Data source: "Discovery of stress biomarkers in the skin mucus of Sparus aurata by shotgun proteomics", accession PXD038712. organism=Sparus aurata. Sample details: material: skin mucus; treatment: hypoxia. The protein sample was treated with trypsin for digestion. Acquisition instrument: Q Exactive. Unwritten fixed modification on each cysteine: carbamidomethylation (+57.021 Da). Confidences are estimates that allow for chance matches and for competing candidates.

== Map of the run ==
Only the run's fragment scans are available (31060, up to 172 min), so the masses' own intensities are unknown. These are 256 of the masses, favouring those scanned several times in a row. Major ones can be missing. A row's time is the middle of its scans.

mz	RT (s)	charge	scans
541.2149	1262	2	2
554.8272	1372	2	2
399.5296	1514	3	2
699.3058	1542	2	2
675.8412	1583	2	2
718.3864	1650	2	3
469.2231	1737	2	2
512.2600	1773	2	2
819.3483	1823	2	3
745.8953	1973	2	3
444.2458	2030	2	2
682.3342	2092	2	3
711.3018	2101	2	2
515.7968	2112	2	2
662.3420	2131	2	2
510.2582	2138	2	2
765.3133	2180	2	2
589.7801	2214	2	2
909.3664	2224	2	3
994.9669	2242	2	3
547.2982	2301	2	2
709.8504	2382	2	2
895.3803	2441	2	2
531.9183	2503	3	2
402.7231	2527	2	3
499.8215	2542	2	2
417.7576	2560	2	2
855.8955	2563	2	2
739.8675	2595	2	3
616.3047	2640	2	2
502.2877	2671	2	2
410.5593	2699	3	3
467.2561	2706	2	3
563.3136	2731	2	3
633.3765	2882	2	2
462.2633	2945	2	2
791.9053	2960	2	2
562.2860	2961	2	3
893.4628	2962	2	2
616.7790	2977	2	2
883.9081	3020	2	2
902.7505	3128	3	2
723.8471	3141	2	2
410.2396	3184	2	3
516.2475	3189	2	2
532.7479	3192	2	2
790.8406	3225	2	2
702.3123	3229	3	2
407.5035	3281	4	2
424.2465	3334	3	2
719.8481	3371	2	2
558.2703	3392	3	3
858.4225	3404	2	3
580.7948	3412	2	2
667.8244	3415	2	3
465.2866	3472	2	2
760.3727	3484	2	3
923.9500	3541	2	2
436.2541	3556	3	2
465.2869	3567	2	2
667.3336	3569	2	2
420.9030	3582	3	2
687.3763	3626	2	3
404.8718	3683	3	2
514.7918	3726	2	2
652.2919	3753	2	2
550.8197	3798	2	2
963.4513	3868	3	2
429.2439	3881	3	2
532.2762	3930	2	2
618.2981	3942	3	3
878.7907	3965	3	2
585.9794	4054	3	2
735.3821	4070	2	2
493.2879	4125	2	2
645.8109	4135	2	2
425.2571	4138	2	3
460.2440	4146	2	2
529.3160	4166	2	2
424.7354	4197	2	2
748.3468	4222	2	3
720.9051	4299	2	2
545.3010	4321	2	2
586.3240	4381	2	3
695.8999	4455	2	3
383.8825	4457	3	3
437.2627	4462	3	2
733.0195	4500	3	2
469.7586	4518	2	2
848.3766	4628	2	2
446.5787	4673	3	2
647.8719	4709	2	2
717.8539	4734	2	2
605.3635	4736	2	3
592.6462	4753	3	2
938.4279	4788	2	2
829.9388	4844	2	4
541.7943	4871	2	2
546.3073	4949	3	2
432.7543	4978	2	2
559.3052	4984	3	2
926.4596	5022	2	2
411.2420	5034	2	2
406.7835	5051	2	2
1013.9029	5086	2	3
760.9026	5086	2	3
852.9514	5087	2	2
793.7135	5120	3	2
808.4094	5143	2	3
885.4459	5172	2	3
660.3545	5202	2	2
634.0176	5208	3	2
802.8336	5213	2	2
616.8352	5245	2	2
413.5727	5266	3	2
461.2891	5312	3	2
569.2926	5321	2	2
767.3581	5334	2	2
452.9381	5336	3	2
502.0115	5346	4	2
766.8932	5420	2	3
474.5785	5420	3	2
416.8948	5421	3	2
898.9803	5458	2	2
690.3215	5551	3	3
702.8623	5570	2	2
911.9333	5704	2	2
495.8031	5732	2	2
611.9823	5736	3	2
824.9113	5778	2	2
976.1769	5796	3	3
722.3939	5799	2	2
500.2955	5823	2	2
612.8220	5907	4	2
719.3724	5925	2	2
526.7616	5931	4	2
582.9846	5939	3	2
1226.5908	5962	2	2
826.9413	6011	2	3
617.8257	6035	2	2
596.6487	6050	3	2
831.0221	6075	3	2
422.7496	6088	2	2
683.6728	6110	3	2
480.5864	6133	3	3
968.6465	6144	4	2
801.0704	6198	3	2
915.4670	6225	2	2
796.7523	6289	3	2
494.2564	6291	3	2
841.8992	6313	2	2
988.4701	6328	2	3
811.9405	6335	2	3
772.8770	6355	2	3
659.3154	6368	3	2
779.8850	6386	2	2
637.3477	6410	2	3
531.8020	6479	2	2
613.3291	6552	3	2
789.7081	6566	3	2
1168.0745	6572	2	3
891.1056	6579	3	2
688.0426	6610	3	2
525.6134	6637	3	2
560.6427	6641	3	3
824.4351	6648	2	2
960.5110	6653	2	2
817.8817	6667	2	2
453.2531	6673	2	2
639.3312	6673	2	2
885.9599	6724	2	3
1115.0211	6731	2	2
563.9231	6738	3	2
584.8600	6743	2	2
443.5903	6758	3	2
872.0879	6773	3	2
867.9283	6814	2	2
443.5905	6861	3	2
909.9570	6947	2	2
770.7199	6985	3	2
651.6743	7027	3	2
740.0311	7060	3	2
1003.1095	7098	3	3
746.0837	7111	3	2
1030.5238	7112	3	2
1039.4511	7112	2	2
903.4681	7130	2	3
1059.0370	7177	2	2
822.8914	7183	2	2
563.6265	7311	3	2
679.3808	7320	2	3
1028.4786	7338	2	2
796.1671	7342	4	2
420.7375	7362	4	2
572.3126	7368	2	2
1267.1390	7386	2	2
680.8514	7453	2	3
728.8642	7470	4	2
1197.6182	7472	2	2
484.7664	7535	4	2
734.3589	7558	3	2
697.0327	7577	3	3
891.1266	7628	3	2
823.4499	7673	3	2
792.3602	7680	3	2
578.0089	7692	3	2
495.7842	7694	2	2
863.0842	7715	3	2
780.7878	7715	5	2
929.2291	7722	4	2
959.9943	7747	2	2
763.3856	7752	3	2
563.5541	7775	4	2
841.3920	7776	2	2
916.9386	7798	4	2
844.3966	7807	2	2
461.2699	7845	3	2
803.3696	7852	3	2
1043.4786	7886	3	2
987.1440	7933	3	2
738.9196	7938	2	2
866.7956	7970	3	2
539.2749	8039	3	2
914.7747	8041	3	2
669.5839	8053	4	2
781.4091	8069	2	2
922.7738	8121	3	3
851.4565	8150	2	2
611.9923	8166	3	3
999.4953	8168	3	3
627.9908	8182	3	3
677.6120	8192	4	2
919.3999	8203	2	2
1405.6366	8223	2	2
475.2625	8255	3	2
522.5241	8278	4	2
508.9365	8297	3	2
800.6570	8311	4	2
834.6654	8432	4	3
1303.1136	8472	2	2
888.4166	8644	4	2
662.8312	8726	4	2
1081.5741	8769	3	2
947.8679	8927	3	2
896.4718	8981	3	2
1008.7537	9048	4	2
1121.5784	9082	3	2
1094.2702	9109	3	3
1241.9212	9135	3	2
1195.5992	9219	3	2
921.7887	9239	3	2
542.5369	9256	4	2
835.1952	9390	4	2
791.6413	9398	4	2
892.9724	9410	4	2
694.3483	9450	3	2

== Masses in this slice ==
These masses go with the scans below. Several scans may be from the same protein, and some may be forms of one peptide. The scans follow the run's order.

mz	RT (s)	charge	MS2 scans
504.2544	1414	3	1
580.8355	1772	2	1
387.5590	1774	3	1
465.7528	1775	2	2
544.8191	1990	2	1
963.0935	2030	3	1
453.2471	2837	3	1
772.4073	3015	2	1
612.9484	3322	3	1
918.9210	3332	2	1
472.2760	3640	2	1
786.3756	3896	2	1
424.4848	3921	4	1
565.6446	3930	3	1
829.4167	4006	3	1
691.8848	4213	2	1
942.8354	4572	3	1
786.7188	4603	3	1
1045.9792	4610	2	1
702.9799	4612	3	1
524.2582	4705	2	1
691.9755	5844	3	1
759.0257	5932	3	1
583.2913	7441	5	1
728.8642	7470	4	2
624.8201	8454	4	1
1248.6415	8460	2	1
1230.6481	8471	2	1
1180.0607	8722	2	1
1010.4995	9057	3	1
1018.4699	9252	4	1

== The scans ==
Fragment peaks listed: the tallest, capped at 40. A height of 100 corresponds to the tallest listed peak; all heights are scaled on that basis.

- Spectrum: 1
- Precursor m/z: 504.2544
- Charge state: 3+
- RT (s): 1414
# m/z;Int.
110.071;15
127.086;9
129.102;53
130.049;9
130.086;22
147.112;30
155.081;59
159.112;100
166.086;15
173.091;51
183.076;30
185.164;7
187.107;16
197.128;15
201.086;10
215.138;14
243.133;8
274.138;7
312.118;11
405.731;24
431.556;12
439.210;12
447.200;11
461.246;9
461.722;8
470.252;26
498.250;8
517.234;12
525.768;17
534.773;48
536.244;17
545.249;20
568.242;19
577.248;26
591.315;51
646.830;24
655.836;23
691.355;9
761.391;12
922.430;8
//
Assignment: EAELEEHREQIK, 99%
Source protein: Eukaryotic translation initiation factor 4 gamma, 1a (EIF4G1, A0A671UT41)
Assignments:
mz,ion
110.071,immonium H
129.102,y1-H2O
130.086,y1-NH3
147.112,y1
173.091,a2
183.076,b2-H2O
201.086,b2
215.138,int EL-CO
243.133,int EL
312.118,b3-H2O
405.731,y6++
461.246,y7-H2O++
470.252,y7++
498.250,parent-H2O+++
525.768,y8-H2O++
534.773,y8++
591.315,y9++
646.830,y10-H2O++
655.836,y10++
691.355,y11++

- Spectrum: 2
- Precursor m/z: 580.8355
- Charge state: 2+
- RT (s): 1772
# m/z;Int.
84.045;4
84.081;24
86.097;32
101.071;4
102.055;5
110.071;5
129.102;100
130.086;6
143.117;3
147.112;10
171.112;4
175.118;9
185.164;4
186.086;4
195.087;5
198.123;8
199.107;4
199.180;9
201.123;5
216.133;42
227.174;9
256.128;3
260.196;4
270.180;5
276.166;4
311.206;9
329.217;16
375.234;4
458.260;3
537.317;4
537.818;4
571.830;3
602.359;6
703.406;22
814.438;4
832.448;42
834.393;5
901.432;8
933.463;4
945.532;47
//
Assignment: SKIETNLVTR, 99%
Source protein: Envoplakin a (evpla, A0A671YGU6)
Assignments:
mz,ion
84.045,immonium E-H2O
84.081,immonium K-NH3
86.097,immonium L/I
102.055,immonium E
175.118,y1
198.123,b2-H2O
199.107,b2-NH3
201.123,int VT
216.133,b2
276.166,y2
311.206,b3-H2O
329.217,b3
375.234,y3
458.260,b4
537.317,y9++
537.818,y9++ isotope
571.830,parent-H2O++
602.359,y5
703.406,y6
814.438,y7-H2O
832.448,y7
945.532,y8

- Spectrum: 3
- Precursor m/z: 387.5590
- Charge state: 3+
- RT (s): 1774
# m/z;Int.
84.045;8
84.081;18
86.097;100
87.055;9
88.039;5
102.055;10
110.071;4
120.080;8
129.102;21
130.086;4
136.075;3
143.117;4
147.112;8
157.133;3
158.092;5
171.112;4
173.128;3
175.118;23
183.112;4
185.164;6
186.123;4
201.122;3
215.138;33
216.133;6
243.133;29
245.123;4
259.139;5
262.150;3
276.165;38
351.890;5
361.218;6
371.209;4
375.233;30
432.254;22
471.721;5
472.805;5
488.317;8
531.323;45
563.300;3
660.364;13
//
Same neutral mass as scan 2, in a different charge state and at about the same time. The peaks in common include scan 2's b2, y1, y2 and y3.
Assignment: SKIETNLVTR, 99%
Source protein: Envoplakin a (evpla, A0A671YGU6)
Assignments:
mz,ion
84.045,immonium E-H2O
84.081,immonium K-NH3
86.097,immonium L/I
87.055,immonium N
102.055,immonium E
158.092,y1-NH3
173.128,int VT-CO
175.118,y1
183.112,int VT-H2O
201.122,int VT
215.138,int IE-CO
216.133,b2
243.133,int IE
259.139,y2-NH3
276.165,y2
375.233,y3
488.317,y4

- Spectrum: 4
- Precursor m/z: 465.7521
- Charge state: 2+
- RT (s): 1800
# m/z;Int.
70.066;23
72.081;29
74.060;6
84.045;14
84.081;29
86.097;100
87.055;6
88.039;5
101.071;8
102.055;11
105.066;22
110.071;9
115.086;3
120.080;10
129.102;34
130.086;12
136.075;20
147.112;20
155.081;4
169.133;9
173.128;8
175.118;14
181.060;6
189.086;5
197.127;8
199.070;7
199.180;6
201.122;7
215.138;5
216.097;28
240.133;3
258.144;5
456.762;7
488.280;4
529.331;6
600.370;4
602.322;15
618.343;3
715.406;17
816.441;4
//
Assignment: SQINALER, 99%
Source protein: Envoplakin a (evpla, A0A671YGU6)
Assignments:
mz,ion
84.045,immonium E-H2O
86.097,immonium L/I
87.055,immonium N
101.071,immonium Q
102.055,immonium E
175.118,y1
199.070,b2-NH3
216.097,b2
488.280,y4
602.322,y5
715.406,y6

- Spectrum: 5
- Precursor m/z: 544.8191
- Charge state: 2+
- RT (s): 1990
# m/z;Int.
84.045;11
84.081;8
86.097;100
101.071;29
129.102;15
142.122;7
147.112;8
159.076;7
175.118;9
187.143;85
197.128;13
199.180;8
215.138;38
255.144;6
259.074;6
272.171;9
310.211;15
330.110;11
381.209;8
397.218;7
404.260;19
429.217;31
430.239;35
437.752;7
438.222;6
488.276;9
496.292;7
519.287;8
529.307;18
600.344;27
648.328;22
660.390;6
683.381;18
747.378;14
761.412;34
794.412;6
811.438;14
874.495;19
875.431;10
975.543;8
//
Assignment: ITILEDTRK, 99%
Source protein: Envoplakin a (evpla, A0A671YGU6)
Assignments:
mz,ion
84.045,immonium E-H2O
84.081,immonium K-NH3
86.097,immonium L/I
129.102,y1-H2O
147.112,y1
187.143,a2
197.128,b2-H2O
215.138,b2
310.211,b3-H2O
381.209,y6++
404.260,y3
437.752,y7++
488.276,y8++
519.287,y4
648.328,y5
761.412,y6
874.495,y7
975.543,y8
Likely co-fragmented peptide: TLQM(+15.99)AVSAPR, 2+, precursor 545.29. Ions: y1 175.118, y2 272.171, y4 430.239, y5 529.307, y6 600.344, y7 747.378

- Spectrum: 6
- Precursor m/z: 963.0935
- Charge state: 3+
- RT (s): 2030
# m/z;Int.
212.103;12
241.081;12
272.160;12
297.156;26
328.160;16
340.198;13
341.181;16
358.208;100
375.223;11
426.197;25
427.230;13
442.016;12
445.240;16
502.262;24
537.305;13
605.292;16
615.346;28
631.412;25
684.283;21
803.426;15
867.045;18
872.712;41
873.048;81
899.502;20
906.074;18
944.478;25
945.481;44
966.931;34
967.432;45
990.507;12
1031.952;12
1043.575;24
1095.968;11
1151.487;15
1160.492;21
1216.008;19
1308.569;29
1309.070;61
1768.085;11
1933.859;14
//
Assignment: TAVPAQEEEPAEEEEEEDEDKKVEK, 90%
Source protein: Eukaryotic translation initiation factor 4 gamma, 1a (EIF4G1, A0A671UT41)
Assignments:
mz,ion
272.160,b3
375.223,y3
631.412,y5
872.712,y22+++
873.048,y22+++ isotope
966.931,y16++
967.432,y16++ isotope
990.507,y8
1095.968,y18++
1151.487,y19-H2O++
1160.492,y19++
1216.008,y20-NH3++
1308.569,y22++
1309.070,y22++ isotope

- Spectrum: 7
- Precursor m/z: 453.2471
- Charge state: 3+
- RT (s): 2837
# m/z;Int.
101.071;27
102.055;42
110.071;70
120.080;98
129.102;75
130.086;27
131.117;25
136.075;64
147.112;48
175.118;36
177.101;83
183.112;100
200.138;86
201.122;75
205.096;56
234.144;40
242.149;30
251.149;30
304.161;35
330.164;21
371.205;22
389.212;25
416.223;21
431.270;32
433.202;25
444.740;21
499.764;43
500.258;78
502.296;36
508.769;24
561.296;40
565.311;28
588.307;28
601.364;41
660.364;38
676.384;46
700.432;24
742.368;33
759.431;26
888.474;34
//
Assignment: EVLQEVVKEER, 99%
Source protein: Envoplakin a (evpla, A0A671YGU6)
Assignments:
mz,ion
101.071,immonium Q
102.055,a1
175.118,y1
201.122,a2
304.161,y2
433.202,y3
444.740,y7++
499.764,y8-H2O++
500.258,y8-NH3++
508.769,y8++
561.296,y4
565.311,y9++
660.364,y5
759.431,y6
888.474,y7

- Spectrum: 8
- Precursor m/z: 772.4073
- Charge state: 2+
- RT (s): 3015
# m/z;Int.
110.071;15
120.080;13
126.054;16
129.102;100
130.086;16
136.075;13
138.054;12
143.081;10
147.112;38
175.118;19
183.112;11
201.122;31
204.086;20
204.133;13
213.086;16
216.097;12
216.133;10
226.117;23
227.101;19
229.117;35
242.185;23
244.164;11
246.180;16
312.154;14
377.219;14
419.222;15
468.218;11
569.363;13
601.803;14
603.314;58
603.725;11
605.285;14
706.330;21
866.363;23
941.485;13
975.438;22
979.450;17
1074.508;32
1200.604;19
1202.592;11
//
Assignment: EVLKVEQDPEMVK, 99%
Source protein: Envoplakin a (evpla, A0A671YGU6)
Assignments:
mz,ion
129.102,y1-H2O
130.086,y1-NH3
147.112,y1
201.122,a2
229.117,b2
246.180,y2
377.219,y3
569.363,b5
601.803,y10++
603.314,y5
941.485,b8
975.438,y8
1074.508,y9
1202.592,y10

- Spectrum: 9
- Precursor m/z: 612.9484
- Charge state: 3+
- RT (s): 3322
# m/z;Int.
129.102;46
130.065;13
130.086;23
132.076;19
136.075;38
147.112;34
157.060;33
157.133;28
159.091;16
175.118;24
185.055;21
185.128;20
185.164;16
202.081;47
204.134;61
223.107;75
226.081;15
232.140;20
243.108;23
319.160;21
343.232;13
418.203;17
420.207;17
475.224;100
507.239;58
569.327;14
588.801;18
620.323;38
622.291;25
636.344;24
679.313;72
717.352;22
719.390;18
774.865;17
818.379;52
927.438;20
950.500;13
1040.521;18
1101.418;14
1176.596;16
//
Assignment: SNSDNERWEVISTDGK, 99%
Source protein: Envoplakin a (evpla, A0A671YGU6)
Assignments:
mz,ion
129.102,y1-H2O
130.086,y1-NH3
147.112,y1
159.091,immonium W
185.055,b2-NH3
202.081,b2
204.134,y2
319.160,y3
420.207,y4
507.239,y5
620.323,y6
717.352,y12++
719.390,y7
774.865,y13++
818.379,y14++
1101.418,b9-NH3

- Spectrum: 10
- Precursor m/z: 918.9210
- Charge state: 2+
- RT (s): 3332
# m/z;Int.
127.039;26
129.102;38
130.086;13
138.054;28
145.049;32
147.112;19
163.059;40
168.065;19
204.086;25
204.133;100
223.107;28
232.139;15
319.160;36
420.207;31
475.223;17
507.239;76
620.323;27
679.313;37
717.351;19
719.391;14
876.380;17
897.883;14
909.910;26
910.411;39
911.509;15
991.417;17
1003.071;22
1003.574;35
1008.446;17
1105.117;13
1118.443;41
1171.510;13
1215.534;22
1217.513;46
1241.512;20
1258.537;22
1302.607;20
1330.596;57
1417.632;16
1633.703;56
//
The same neutral mass as scan 9, at another charge and at about the same time. Recurring here: that scan's y1, y2, y3, y4, y5, y6, y7 and y12++.
Assignment: SNSDNERWEVISTDGK, 99%
Source protein: Envoplakin a (evpla, A0A671YGU6)
Assignments:
mz,ion
129.102,y1-H2O
130.086,y1-NH3
147.112,y1
204.133,y2
319.160,y3
420.207,y4
507.239,y5
620.323,y6
717.351,y12++
719.391,y7
909.910,parent-H2O++
910.411,parent-NH3++
1118.443,b9
1217.513,b10
1302.607,a11
1330.596,b11
1417.632,b12
1633.703,b14

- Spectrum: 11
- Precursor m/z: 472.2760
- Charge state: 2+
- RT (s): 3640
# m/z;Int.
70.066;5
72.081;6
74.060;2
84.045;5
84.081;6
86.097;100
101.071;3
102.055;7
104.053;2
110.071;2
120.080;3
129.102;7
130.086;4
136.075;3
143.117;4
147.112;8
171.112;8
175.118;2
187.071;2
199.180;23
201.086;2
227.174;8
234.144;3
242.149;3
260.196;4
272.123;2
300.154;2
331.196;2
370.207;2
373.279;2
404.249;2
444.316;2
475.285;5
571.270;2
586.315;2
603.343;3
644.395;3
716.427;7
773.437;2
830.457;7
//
Assignment: LGEAEALLK, 99%
Source protein: Envoplakin a (evpla, A0A671YGU6)
Assignments:
mz,ion
84.045,immonium E-H2O
84.081,immonium K-NH3
86.097,immonium L/I
102.055,immonium E
129.102,y1-H2O
130.086,y1-NH3
143.117,a2
147.112,y1
171.112,b2
187.071,int GE
201.086,int EA
260.196,y2
272.123,int AEA
300.154,b3
373.279,y3
444.316,y4
571.270,b6
644.395,y6
773.437,y7
830.457,y8
Likely co-fragmented peptide: LIIQAGISK, 2+, precursor 471.80. Ions: b2 227.174, y2 234.144, y4 404.249, y5 475.285, y6 603.343, y7 716.427

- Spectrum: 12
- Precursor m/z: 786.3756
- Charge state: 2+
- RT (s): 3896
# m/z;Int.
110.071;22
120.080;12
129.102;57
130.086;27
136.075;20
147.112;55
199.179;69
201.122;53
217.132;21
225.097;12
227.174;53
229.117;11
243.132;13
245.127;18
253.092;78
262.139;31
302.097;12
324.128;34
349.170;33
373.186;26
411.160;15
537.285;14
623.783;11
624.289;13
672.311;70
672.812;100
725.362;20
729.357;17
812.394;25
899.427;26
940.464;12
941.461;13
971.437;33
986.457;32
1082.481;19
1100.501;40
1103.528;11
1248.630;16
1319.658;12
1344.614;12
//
Assignment: DLPFQHQDEISDK, 90%
Source protein: Envoplakin a (evpla, A0A671YGU6)
Assignments:
mz,ion
110.071,immonium H
120.080,immonium F
129.102,y1-H2O
130.086,y1-NH3
147.112,y1
201.122,a2
229.117,b2
262.139,y2
349.170,y3
373.186,int PFQ
623.783,y10++
624.289,y10++ isotope
672.311,y11++
672.812,y11++ isotope
971.437,y8

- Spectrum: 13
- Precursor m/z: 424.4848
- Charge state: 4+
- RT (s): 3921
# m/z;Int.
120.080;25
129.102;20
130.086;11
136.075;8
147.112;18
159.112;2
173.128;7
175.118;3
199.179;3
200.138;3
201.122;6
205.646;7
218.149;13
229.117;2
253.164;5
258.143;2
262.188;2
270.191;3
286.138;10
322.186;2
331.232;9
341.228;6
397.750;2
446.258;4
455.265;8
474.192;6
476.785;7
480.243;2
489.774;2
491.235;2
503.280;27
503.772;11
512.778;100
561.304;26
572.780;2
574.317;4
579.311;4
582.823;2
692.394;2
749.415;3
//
Assignment: LRAPLSRDDPAGDLAK, 99%
Source protein: Envoplakin a (evpla, A0A671YGU6)
Assignments:
mz,ion
129.102,y1-H2O
130.086,y1-NH3
147.112,y1
200.138,y2-H2O
201.122,y2-NH3
218.149,y2
229.117,int DL
253.164,b2-NH3
270.191,b2
286.138,int GDL
331.232,y3
341.228,b3
397.750,b7++
446.258,y4
455.265,b8++
474.192,int SRDD
503.280,y5
503.772,b9-H2O++
512.778,b9++
561.304,b10++
572.780,y11++
574.317,y6

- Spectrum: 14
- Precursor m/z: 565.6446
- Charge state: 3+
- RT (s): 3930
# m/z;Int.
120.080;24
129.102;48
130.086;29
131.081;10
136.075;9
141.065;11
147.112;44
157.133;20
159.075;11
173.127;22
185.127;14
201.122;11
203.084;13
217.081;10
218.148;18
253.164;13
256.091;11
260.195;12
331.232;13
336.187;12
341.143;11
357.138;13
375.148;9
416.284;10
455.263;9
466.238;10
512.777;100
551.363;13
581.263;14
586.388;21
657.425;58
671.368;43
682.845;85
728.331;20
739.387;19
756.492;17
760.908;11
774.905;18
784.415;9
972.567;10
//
Same neutral mass as scan 13, in a different charge state and at about the same time. Shared peaks include that scan's b8++, b9++, y1, y2 and y3.
Assignment: LRAPLSRDDPAGDLAK, 90%
Source protein: Envoplakin a (evpla, A0A671YGU6)
Assignments:
mz,ion
129.102,y1-H2O
130.086,y1-NH3
147.112,y1
157.133,int LA-CO
185.127,int LA
201.122,y2-NH3
218.148,y2
253.164,b2-NH3
331.232,y3
336.187,y7++
341.143,int DPAG
455.263,b8++
512.777,b9++
551.363,b5
671.368,y7
682.845,b13++
739.387,b14++
774.905,b15++
Likely co-fragmented peptide: GTDTVAGIGVIK, 2+, precursor 565.82. Ions: b2 159.075, y2 260.195, b4 375.148, y4 416.284, y6 586.388, y7 657.425, y8 756.492, y10 972.567

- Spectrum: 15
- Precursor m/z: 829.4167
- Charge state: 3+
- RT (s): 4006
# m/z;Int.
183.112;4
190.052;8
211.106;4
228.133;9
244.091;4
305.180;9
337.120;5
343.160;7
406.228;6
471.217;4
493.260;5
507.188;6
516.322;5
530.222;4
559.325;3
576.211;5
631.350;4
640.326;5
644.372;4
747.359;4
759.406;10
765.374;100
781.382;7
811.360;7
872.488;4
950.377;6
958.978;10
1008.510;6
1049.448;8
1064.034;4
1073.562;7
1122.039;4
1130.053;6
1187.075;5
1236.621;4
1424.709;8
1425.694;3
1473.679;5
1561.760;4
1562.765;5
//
Assignment: LNDQVNQLHSTYNSLQDNVRK, 99%
Source protein: Envoplakin a (evpla, A0A671YGU6)
Assignments:
mz,ion
211.106,b2-NH3
228.133,b2
343.160,b3
471.217,b4
516.322,y4
631.350,y5
759.406,y6
781.382,y13++
872.488,y7
958.978,y16++
1008.510,y17++
1064.034,y18-NH3++
1073.562,y9
1130.053,y19++
1187.075,y20++
1236.621,y10
1424.709,y12
1561.760,y13
1562.765,y13 isotope

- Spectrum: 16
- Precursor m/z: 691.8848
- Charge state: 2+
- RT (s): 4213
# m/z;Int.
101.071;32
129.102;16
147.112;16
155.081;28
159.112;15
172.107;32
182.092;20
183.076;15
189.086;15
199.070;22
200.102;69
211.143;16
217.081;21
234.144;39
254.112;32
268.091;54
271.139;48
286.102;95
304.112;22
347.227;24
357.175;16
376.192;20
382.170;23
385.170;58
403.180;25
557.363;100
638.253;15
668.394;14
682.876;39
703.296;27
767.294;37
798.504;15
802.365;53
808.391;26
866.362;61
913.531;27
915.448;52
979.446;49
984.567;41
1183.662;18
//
Assignment: QAAQADLQPLLSK, 99%
Source protein: Envoplakin a (evpla, A0A671YGU6)
Assignments:
mz,ion
101.071,a1
129.102,y1-H2O
147.112,y1
172.107,a2
182.092,b2-H2O
183.076,b2-NH3
200.102,b2
211.143,int PL
234.144,y2
254.112,b3-NH3
271.139,b3
347.227,y3
357.175,int DLQ
382.170,b4-NH3
557.363,y5
668.394,y6-NH3
682.876,parent-H2O++
798.504,y7
808.391,b8-H2O
913.531,y8
984.567,y9
1183.662,y11
Likely co-fragmented peptide: DTSVIVEM(+15.99)DNSR, 2+, precursor 691.32. Ions: b2 217.081, b3 304.112, y3 376.192, b4 403.180, y5 638.253, y6 767.294, y7 866.362, y8 979.446

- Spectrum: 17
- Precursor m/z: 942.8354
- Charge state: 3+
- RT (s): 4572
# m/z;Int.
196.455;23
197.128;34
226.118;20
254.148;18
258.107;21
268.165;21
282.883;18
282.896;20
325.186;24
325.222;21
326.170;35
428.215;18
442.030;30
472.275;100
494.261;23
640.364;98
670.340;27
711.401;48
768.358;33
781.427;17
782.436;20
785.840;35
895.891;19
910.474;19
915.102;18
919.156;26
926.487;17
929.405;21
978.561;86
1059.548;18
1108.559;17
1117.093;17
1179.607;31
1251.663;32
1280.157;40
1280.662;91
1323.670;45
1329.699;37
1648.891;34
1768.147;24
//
Assignment: APVGPSSIAAQEAPVKSEEPVAAPAPVEK, 90%
Source protein: Eukaryotic translation initiation factor 4 gamma, 1a (EIF4G1, A0A671UT41)
Assignments:
mz,ion
197.128,int PV
254.148,int PVG
258.107,int QE
268.165,b3
325.186,b4
325.222,int PVK
326.170,int EPV
472.275,y4
494.261,int PAPVE
640.364,y6
670.340,int PVKSEE
711.401,y7
782.436,y8
919.156,y28+++
978.561,y10
1059.548,y21++
1108.559,b12
1179.607,b13
1251.663,y25++
1280.157,y26++
1280.662,y26++ isotope
1323.670,y13
1329.699,y27++

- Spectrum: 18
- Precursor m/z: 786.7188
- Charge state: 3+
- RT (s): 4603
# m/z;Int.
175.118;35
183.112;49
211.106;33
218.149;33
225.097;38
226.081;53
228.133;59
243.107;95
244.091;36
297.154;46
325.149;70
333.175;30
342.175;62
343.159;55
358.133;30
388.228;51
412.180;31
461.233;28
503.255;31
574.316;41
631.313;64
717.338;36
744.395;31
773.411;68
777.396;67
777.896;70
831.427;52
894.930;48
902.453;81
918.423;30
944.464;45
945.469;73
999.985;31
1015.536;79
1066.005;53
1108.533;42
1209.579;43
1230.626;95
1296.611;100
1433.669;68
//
Against scan 15, the neutral mass is about 128.09 Da lighter. The peaks in common include that scan's b2 and b3. Shifted by that mass: that scan's y4 to 388.228 (y3 here), y5 to 503.255 (y4 here), y6 to 631.313 (y5 here), y7 to 744.395 (y6 here), y9 to 945.469 (y8 here).
Assignment: LNDQVNQLHSTYNSLQDNVR, 99%
Source protein: Envoplakin a (evpla, A0A671YGU6)
Assignments:
mz,ion
175.118,y1
211.106,b2-NH3
225.097,int HS
228.133,b2
243.107,int NQ
244.091,int DQ
325.149,b3-H2O
342.175,int QVN
343.159,b3
358.133,int NDQ
388.228,y3
503.255,y4
631.313,y5
717.338,y12++
744.395,y6
831.427,y7
894.930,y15++
944.464,y16++
945.469,y8
999.985,y17-NH3++
1066.005,y18++
1108.533,y9
1209.579,y10
1296.611,y11
1433.669,y12

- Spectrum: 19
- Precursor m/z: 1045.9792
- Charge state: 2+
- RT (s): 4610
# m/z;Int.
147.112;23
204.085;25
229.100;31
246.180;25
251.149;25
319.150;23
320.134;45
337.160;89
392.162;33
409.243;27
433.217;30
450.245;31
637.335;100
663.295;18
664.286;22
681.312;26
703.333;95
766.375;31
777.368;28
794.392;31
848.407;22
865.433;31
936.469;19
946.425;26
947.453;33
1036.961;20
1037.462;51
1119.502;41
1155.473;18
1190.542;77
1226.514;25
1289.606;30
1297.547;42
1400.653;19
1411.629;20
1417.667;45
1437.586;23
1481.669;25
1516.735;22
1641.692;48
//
Assignment: QAHLCALAANCDEPMYVK, 99%
Source protein: 40S ribosomal protein S12 (RPS12, A0A671VSQ1)
Assignments:
mz,ion
147.112,y1
229.100,int PM
246.180,y2
251.149,int HL
319.150,b3-H2O
320.134,b3-NH3
337.160,b3
392.162,int PMY
409.243,y3
433.217,b4-NH3
450.245,b4
637.335,y5
663.295,b12++
664.286,b6-NH3
681.312,b6
766.375,y6
777.368,b7-NH3
794.392,b7
848.407,b8-NH3
865.433,b8
936.469,b9
946.425,y16++
1036.961,parent-H2O++
1037.462,parent-NH3++
1155.473,y9
1226.514,y10
1297.547,y11
1437.586,b13-NH3
1481.669,y13
1641.692,y14

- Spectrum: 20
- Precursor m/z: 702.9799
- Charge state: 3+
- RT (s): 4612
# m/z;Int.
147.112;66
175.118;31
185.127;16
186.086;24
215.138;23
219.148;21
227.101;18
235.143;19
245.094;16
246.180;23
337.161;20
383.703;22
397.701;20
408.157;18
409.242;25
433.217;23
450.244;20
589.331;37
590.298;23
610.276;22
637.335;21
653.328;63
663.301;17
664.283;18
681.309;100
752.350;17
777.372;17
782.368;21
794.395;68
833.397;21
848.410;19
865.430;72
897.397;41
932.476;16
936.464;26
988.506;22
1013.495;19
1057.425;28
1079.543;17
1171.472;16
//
Relative to scan 19, this peptide measures about 15.97 Da heavier. Shared peaks include that scan's b4, b6, b7, b8, b9, y1, y2 and y3. Shifted by that mass: that scan's y9 to 1171.472.
Assignment: QAHLCALAANCDEPM(+15.99)YVK, 90%
Source protein: 40S ribosomal protein S12 (RPS12, A0A671VSQ1)
Assignments:
mz,ion
147.112,y1
185.127,int AL
186.086,int AN
227.101,int EP
245.094,int PM(+15.99)
246.180,y2
337.161,b3
397.701,b7++
408.157,int PM(+15.99)Y
409.242,y3
433.217,b8++
450.244,b4
589.331,y5-CH4SO
610.276,b5
653.328,y5
663.301,b6-H2O
664.283,b6-NH3
681.309,b6
777.372,b7-NH3
782.368,y6
794.395,b7
833.397,y7-CH4SO
848.410,b8-NH3
865.430,b8
897.397,y7
936.464,b9
1057.425,y8
1171.472,y9

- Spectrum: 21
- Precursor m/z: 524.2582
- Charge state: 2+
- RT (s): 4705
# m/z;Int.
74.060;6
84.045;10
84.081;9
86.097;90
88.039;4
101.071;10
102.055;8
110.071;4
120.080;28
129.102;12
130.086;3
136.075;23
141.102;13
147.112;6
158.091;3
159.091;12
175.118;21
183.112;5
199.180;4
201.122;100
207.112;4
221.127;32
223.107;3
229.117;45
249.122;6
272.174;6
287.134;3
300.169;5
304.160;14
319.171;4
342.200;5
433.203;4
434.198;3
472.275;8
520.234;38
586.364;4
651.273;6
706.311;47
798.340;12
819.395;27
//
Assignment: DILWSEER, 99%
Source protein: Envoplakin a (evpla, A0A671YGU6)
Assignments:
mz,ion
84.045,immonium E-H2O
86.097,immonium L/I
88.039,a1
102.055,immonium E
158.091,y1-NH3
159.091,immonium W
175.118,y1
201.122,a2
229.117,b2
272.174,int LW-CO
287.134,y2-NH3
300.169,int LW
304.160,y2
342.200,b3
433.203,y3
520.234,y4
706.311,y5
819.395,y6

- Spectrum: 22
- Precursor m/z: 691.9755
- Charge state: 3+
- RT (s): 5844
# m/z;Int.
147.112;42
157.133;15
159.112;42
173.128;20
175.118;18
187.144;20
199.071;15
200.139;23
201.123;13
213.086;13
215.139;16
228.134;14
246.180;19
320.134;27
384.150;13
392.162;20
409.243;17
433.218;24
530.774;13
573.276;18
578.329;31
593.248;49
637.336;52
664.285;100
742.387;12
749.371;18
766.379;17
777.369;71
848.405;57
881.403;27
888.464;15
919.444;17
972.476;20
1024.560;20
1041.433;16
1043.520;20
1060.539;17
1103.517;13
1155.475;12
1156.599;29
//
Relative to scan 19, this peptide measures about 17.04 Da lighter. The peaks in common include scan 19's y1, y2, y3, y5, y6 and y9. Moved by the same mass: scan 19's b6 to 664.285, b7 to 777.369, b8 to 848.405, b9 to 919.444.
Assignment: (-17.03)-QAHLCALAANCDEPMYVK, 99%
Source protein: 40S ribosomal protein S12 (RPS12, A0A671VSQ1)
Assignments:
mz,ion
147.112,y1
246.180,y2
320.134,b3
392.162,int PMY
409.243,y3
433.218,b4
593.248,b5
637.336,y5
664.285,b6
749.371,a7
766.379,y6
777.369,b7
848.405,b8
881.403,y7
919.444,b9
1041.433,y8
1155.475,y9

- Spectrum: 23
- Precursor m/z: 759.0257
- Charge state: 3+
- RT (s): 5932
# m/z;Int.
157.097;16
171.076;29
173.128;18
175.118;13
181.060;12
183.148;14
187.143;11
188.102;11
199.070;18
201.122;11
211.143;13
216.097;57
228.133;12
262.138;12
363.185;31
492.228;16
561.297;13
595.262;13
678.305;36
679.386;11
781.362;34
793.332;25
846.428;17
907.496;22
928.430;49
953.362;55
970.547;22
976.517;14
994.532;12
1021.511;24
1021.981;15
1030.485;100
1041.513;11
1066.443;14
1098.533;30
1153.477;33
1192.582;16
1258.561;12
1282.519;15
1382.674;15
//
Assignment: TNPNRPITVESLCDWETDK, 99%
Source protein: Envoplakin a (evpla, A0A671YGU6)
Assignments:
mz,ion
173.128,int TV-CO
183.148,int PI-CO
188.102,a2
199.070,b2-NH3
201.122,int TV
211.143,int PI
216.097,b2
262.138,y2
363.185,y3
492.228,y4
678.305,y5
679.386,int PNRPIT
793.332,y6
953.362,y7
976.517,b9-NH3
1021.981,y17-NH3++
1030.485,y17++
1066.443,y8
1153.477,y9
1192.582,b11-NH3
1282.519,y10

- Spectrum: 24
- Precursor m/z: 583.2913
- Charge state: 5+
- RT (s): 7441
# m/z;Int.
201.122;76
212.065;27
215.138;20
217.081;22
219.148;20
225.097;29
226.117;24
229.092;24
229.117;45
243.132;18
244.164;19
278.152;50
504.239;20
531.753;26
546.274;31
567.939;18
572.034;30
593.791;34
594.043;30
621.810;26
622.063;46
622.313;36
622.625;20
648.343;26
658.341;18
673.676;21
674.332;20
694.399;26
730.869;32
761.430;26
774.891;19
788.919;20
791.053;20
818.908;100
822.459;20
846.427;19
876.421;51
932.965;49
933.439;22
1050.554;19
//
Assignment: NNSLLSHESEVNKLQEEGDRLIEMK, 60%
Source protein: Envoplakin a (evpla, A0A671YGU6), if the peptide is right
Assignments:
mz,ion
212.065,b2-NH3
229.092,b2
278.152,y2
674.332,y11++
730.869,y12++
774.891,b14-NH3++
791.053,y20+++

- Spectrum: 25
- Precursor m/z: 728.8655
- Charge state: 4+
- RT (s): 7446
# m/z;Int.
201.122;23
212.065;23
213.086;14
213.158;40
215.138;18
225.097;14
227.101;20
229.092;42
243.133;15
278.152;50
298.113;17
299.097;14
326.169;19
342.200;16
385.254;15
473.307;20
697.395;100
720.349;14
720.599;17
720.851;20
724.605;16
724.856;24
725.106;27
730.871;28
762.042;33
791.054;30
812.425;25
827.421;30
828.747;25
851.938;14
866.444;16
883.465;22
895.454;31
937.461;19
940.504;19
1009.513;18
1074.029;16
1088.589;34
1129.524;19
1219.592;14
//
Assignment: NNSLLSHESEVNKLQEEGDRLIEMK, 90%
Source protein: Envoplakin a (evpla, A0A671YGU6)
Assignments:
mz,ion
212.065,b2-NH3
229.092,b2
278.152,y2
298.113,b3-H2O
299.097,b3-NH3
724.605,parent-NH3++++
724.856,parent-NH3++++ isotope
725.106,parent-NH3++++ 2nd isotope
730.871,y12++
762.042,y19+++
791.054,y20+++
828.747,y21+++
851.938,y14++
866.444,y22+++
895.454,y23+++
1009.513,y17++
1074.029,y18++
1219.592,y10

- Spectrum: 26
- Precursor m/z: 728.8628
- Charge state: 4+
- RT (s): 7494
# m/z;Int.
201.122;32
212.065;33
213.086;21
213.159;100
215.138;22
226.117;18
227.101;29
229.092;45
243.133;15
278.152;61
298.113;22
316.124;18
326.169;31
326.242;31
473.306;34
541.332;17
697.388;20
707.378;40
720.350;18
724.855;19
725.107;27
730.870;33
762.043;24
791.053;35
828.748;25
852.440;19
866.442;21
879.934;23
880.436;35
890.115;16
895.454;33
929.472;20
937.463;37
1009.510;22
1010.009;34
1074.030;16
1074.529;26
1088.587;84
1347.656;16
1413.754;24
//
The same precursor as scan 25. The peaks in common include that scan's y12++, y17++, y18++, y19+++, y20+++, y21+++, y22+++ and y23+++.
Assignment: NNSLLSHESEVNKLQEEGDRLIEMK, 90%
Source protein: Envoplakin a (evpla, A0A671YGU6)
Assignments:
mz,ion
212.065,b2-NH3
229.092,b2
278.152,y2
298.113,b3-H2O
316.124,b3
730.870,y12++
762.043,y19+++
791.053,y20+++
828.748,y21+++
866.442,y22+++
895.454,y23+++
1009.510,y17++
1010.009,y17++ isotope
1074.030,y18++
1074.529,y18++ isotope
1347.656,y11

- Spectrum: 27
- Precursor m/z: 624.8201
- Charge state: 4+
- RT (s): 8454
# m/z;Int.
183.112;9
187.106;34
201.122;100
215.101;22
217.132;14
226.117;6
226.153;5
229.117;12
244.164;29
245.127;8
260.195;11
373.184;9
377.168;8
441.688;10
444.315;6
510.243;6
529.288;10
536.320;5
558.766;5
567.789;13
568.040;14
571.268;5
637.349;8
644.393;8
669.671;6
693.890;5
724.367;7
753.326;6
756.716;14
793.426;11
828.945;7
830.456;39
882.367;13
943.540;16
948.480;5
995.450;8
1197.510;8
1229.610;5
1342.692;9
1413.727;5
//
Relative to scan 11, this peptide measures about 1552.71 Da heavier. Recurring here: scan 11's y2, y4, y6 and y8.
Assignment: DLPFQHQDEISDKLGEAEALLK, 99%
Source protein: Envoplakin a (evpla, A0A671YGU6)
Assignments:
mz,ion
201.122,a2
217.132,int PF-CO
229.117,b2
245.127,int PF
260.195,y2
373.184,int PFQ
444.315,y4
510.243,int PFQH
536.320,y10++
567.789,y20++++
568.040,y20++++ isotope
637.349,y12++
644.393,y6
693.890,y13++
724.367,y19+++
753.326,int PFQHQD
756.716,y20+++
830.456,y8
943.540,y9
948.480,y17++

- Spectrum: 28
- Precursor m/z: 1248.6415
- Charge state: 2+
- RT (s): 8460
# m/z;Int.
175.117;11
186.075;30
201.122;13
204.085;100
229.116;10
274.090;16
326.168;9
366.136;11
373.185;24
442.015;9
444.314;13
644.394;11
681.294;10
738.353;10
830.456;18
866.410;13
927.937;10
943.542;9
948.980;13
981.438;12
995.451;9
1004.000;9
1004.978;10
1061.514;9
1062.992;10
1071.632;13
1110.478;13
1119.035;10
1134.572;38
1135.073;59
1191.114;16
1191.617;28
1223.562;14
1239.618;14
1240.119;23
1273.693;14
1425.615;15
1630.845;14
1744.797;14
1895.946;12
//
Same neutral mass as scan 27, in a different charge state and at about the same time. Recurring here: that scan's b2, y4, y6, y8 and y9.
Assignment: DLPFQHQDEISDKLGEAEALLK, 90%
Source protein: Envoplakin a (evpla, A0A671YGU6)
Assignments:
mz,ion
201.122,a2
229.116,b2
326.168,b3
373.185,int PFQ
444.314,y4
644.394,y6
738.353,b6
830.456,y8
866.410,b7
943.542,y9
981.438,b8
1004.000,y18-NH3++
1071.632,y10
1110.478,b9
1119.035,b20++
1134.572,y20++
1135.073,y20++ isotope
1191.114,y21++
1191.617,y21++ isotope
1223.562,b10
1239.618,parent-H2O++
1240.119,parent-NH3++
1273.693,y12
1425.615,b12
1630.845,y15
1895.946,y17

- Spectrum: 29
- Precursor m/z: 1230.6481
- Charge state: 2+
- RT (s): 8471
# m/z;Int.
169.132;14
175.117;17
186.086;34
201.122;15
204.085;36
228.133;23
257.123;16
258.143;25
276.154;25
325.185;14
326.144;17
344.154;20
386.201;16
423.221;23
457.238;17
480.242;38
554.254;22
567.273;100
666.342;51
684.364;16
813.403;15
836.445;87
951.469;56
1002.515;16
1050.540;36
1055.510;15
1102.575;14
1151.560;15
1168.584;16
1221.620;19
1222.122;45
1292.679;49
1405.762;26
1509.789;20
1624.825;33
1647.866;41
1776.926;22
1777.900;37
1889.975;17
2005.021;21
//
Assignment: ANASLNLENQINKVDGLVSGFEK, 90%
Source protein: Envoplakin a (evpla, A0A671YGU6)
Assignments:
mz,ion
186.086,b2
201.122,int SL
228.133,int LN
257.123,b3
258.143,y2-H2O
276.154,y2
326.144,b4-H2O
344.154,b4
386.201,int NASL
423.221,y3
457.238,b5
480.242,y4
554.254,b6-NH3
567.273,y5
666.342,y6
684.364,b7
813.403,b8
836.445,y8
951.469,y9
1002.515,y18++
1050.540,y10
1055.510,b10
1102.575,y20++
1151.560,b11-NH3
1168.584,b11
1221.620,parent-H2O++
1222.122,parent-NH3++
1292.679,y12
1405.762,y13
1509.789,b14
1624.825,b15
1647.866,y15
1777.900,b17-NH3
1889.975,y17

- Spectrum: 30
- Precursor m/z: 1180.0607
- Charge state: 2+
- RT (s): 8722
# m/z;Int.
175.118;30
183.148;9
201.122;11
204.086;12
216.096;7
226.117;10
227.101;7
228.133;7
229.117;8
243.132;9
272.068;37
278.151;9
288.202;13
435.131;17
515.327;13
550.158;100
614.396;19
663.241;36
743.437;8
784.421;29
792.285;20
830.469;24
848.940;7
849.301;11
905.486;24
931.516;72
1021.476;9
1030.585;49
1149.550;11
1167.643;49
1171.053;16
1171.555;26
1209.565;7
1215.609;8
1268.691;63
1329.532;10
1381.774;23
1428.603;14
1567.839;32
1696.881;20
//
Assignment: (-17.03)-QCYDLEGEITHVTSEVNILR, 99%
Source protein: Envoplakin a (evpla, A0A671YGU6)
Assignments:
mz,ion
175.118,y1
201.122,int VT
228.133,int NI
229.117,int DL
243.132,int LE
272.068,b2
288.202,y2
435.131,b3
515.327,y4
550.158,b4
614.396,y5
663.241,b5
743.437,y6
784.421,y14++
792.285,b6
830.469,y7
848.940,y15++
849.301,b7
905.486,y16++
931.516,y8
1030.585,y9
1167.643,y10
1171.053,parent-H2O++
1171.555,parent-NH3++
1268.691,y11
1329.532,b11
1381.774,y12
1428.603,b12
1567.839,y14
1696.881,y15

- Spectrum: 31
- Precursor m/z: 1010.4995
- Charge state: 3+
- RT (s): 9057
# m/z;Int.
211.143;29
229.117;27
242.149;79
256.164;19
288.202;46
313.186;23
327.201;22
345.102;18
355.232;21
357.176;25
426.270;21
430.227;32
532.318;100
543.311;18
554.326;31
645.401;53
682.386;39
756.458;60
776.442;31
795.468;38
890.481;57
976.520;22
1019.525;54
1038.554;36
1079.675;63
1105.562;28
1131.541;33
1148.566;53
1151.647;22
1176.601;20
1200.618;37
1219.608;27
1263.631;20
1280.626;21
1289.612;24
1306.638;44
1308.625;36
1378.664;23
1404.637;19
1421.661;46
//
Assignment: VAALAQQLDQLDNDLDSAEENMLSR(+0.98)LR, 85%
Source protein: Envoplakin a (evpla, A0A671YGU6)
Assignments:
mz,ion
229.117,int LD
242.149,b3
256.164,int AAL
288.202,y2
313.186,int LAQ
327.201,int AALA
345.102,int DND
355.232,b4
357.176,int QLD
426.270,b5
532.318,y4
554.326,b6
645.401,y5
682.386,b7
776.442,y6
795.468,b8
890.481,y7
1019.525,y8
1038.554,b10
1131.541,y9-NH3
1148.566,y9
1219.608,y10
1289.612,y11-NH3
1306.638,y11
1404.637,y12-NH3
1421.661,y12

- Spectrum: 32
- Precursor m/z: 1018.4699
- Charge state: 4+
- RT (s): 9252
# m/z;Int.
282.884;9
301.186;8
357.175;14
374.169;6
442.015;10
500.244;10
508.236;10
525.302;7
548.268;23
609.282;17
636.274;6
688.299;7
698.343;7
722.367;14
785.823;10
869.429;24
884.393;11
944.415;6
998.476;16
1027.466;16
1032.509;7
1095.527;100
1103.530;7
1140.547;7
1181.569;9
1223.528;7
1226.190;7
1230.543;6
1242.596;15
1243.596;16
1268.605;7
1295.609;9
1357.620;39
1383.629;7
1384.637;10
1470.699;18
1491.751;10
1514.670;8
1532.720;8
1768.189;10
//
Assignment: unidentified

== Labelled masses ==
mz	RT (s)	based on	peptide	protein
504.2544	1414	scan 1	EAELEEHREQIK	EIF4G1
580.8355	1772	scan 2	SKIETNLVTR	evpla
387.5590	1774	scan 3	SKIETNLVTR	evpla
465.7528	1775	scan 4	SQINALER	evpla
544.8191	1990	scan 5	ITILEDTRK	evpla
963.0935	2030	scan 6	TAVPAQEEEPAEEEEEEDEDKKVEK	EIF4G1
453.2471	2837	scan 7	EVLQEVVKEER	evpla
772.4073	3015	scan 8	EVLKVEQDPEMVK	evpla
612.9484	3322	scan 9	SNSDNERWEVISTDGK	evpla
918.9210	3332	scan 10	SNSDNERWEVISTDGK	evpla
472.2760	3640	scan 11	LGEAEALLK	evpla
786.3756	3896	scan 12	DLPFQHQDEISDK	evpla
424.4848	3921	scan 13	LRAPLSRDDPAGDLAK	evpla
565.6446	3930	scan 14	LRAPLSRDDPAGDLAK	evpla
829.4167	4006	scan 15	LNDQVNQLHSTYNSLQDNVRK	evpla
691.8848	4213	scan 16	QAAQADLQPLLSK	evpla
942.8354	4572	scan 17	APVGPSSIAAQEAPVKSEEPVAAPAPVEK	EIF4G1
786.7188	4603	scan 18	LNDQVNQLHSTYNSLQDNVR	evpla
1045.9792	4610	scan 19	QAHLCALAANCDEPMYVK	RPS12
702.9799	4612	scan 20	QAHLCALAANCDEPM(+15.99)YVK	RPS12
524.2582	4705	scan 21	DILWSEER	evpla
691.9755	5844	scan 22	(-17.03)-QAHLCALAANCDEPMYVK	RPS12
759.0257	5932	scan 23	TNPNRPITVESLCDWETDK	evpla
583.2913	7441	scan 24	NNSLLSHESEVNKLQEEGDRLIEMK (uncertain)	evpla, if the peptide is right
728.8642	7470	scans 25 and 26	NNSLLSHESEVNKLQEEGDRLIEMK	evpla
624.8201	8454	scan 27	DLPFQHQDEISDKLGEAEALLK	evpla
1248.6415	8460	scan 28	DLPFQHQDEISDKLGEAEALLK	evpla
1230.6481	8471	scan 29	ANASLNLENQINKVDGLVSGFEK	evpla
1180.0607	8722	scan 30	(-17.03)-QCYDLEGEITHVTSEVNILR	evpla
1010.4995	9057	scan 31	VAALAQQLDQLDNDLDSAEENMLSR(+0.98)LR	evpla
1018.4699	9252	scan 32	unassigned	-

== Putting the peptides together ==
- Scans 1, 6 and 17: 3 peptides of Eukaryotic translation initiation factor 4 gamma, 1a (EIF4G1, A0A671UT41). These scans cover residues 404-432, 592-616 and 1136-1147 of its 1791 residues.
- Scans 2, 3, 4, 5, 7, 8, 9, 10, 11, 12, 13, 14, 15, 16, 18, 21, 23, 25, 26, 27, 28, 29, 30 and 31: 19 peptides of Envoplakin a (evpla, A0A671YGU6). These scans cover residues 41-48, 59-80, 260-284, 392-410, 423-438, 503-543, 563-575, 607-629, 973-981, 1051-1063, 1091-1098, 1196-1215, 1225-1235, 1246-1266 and 1279-1288 of its 1991 residues. Scan 24 may belong here too.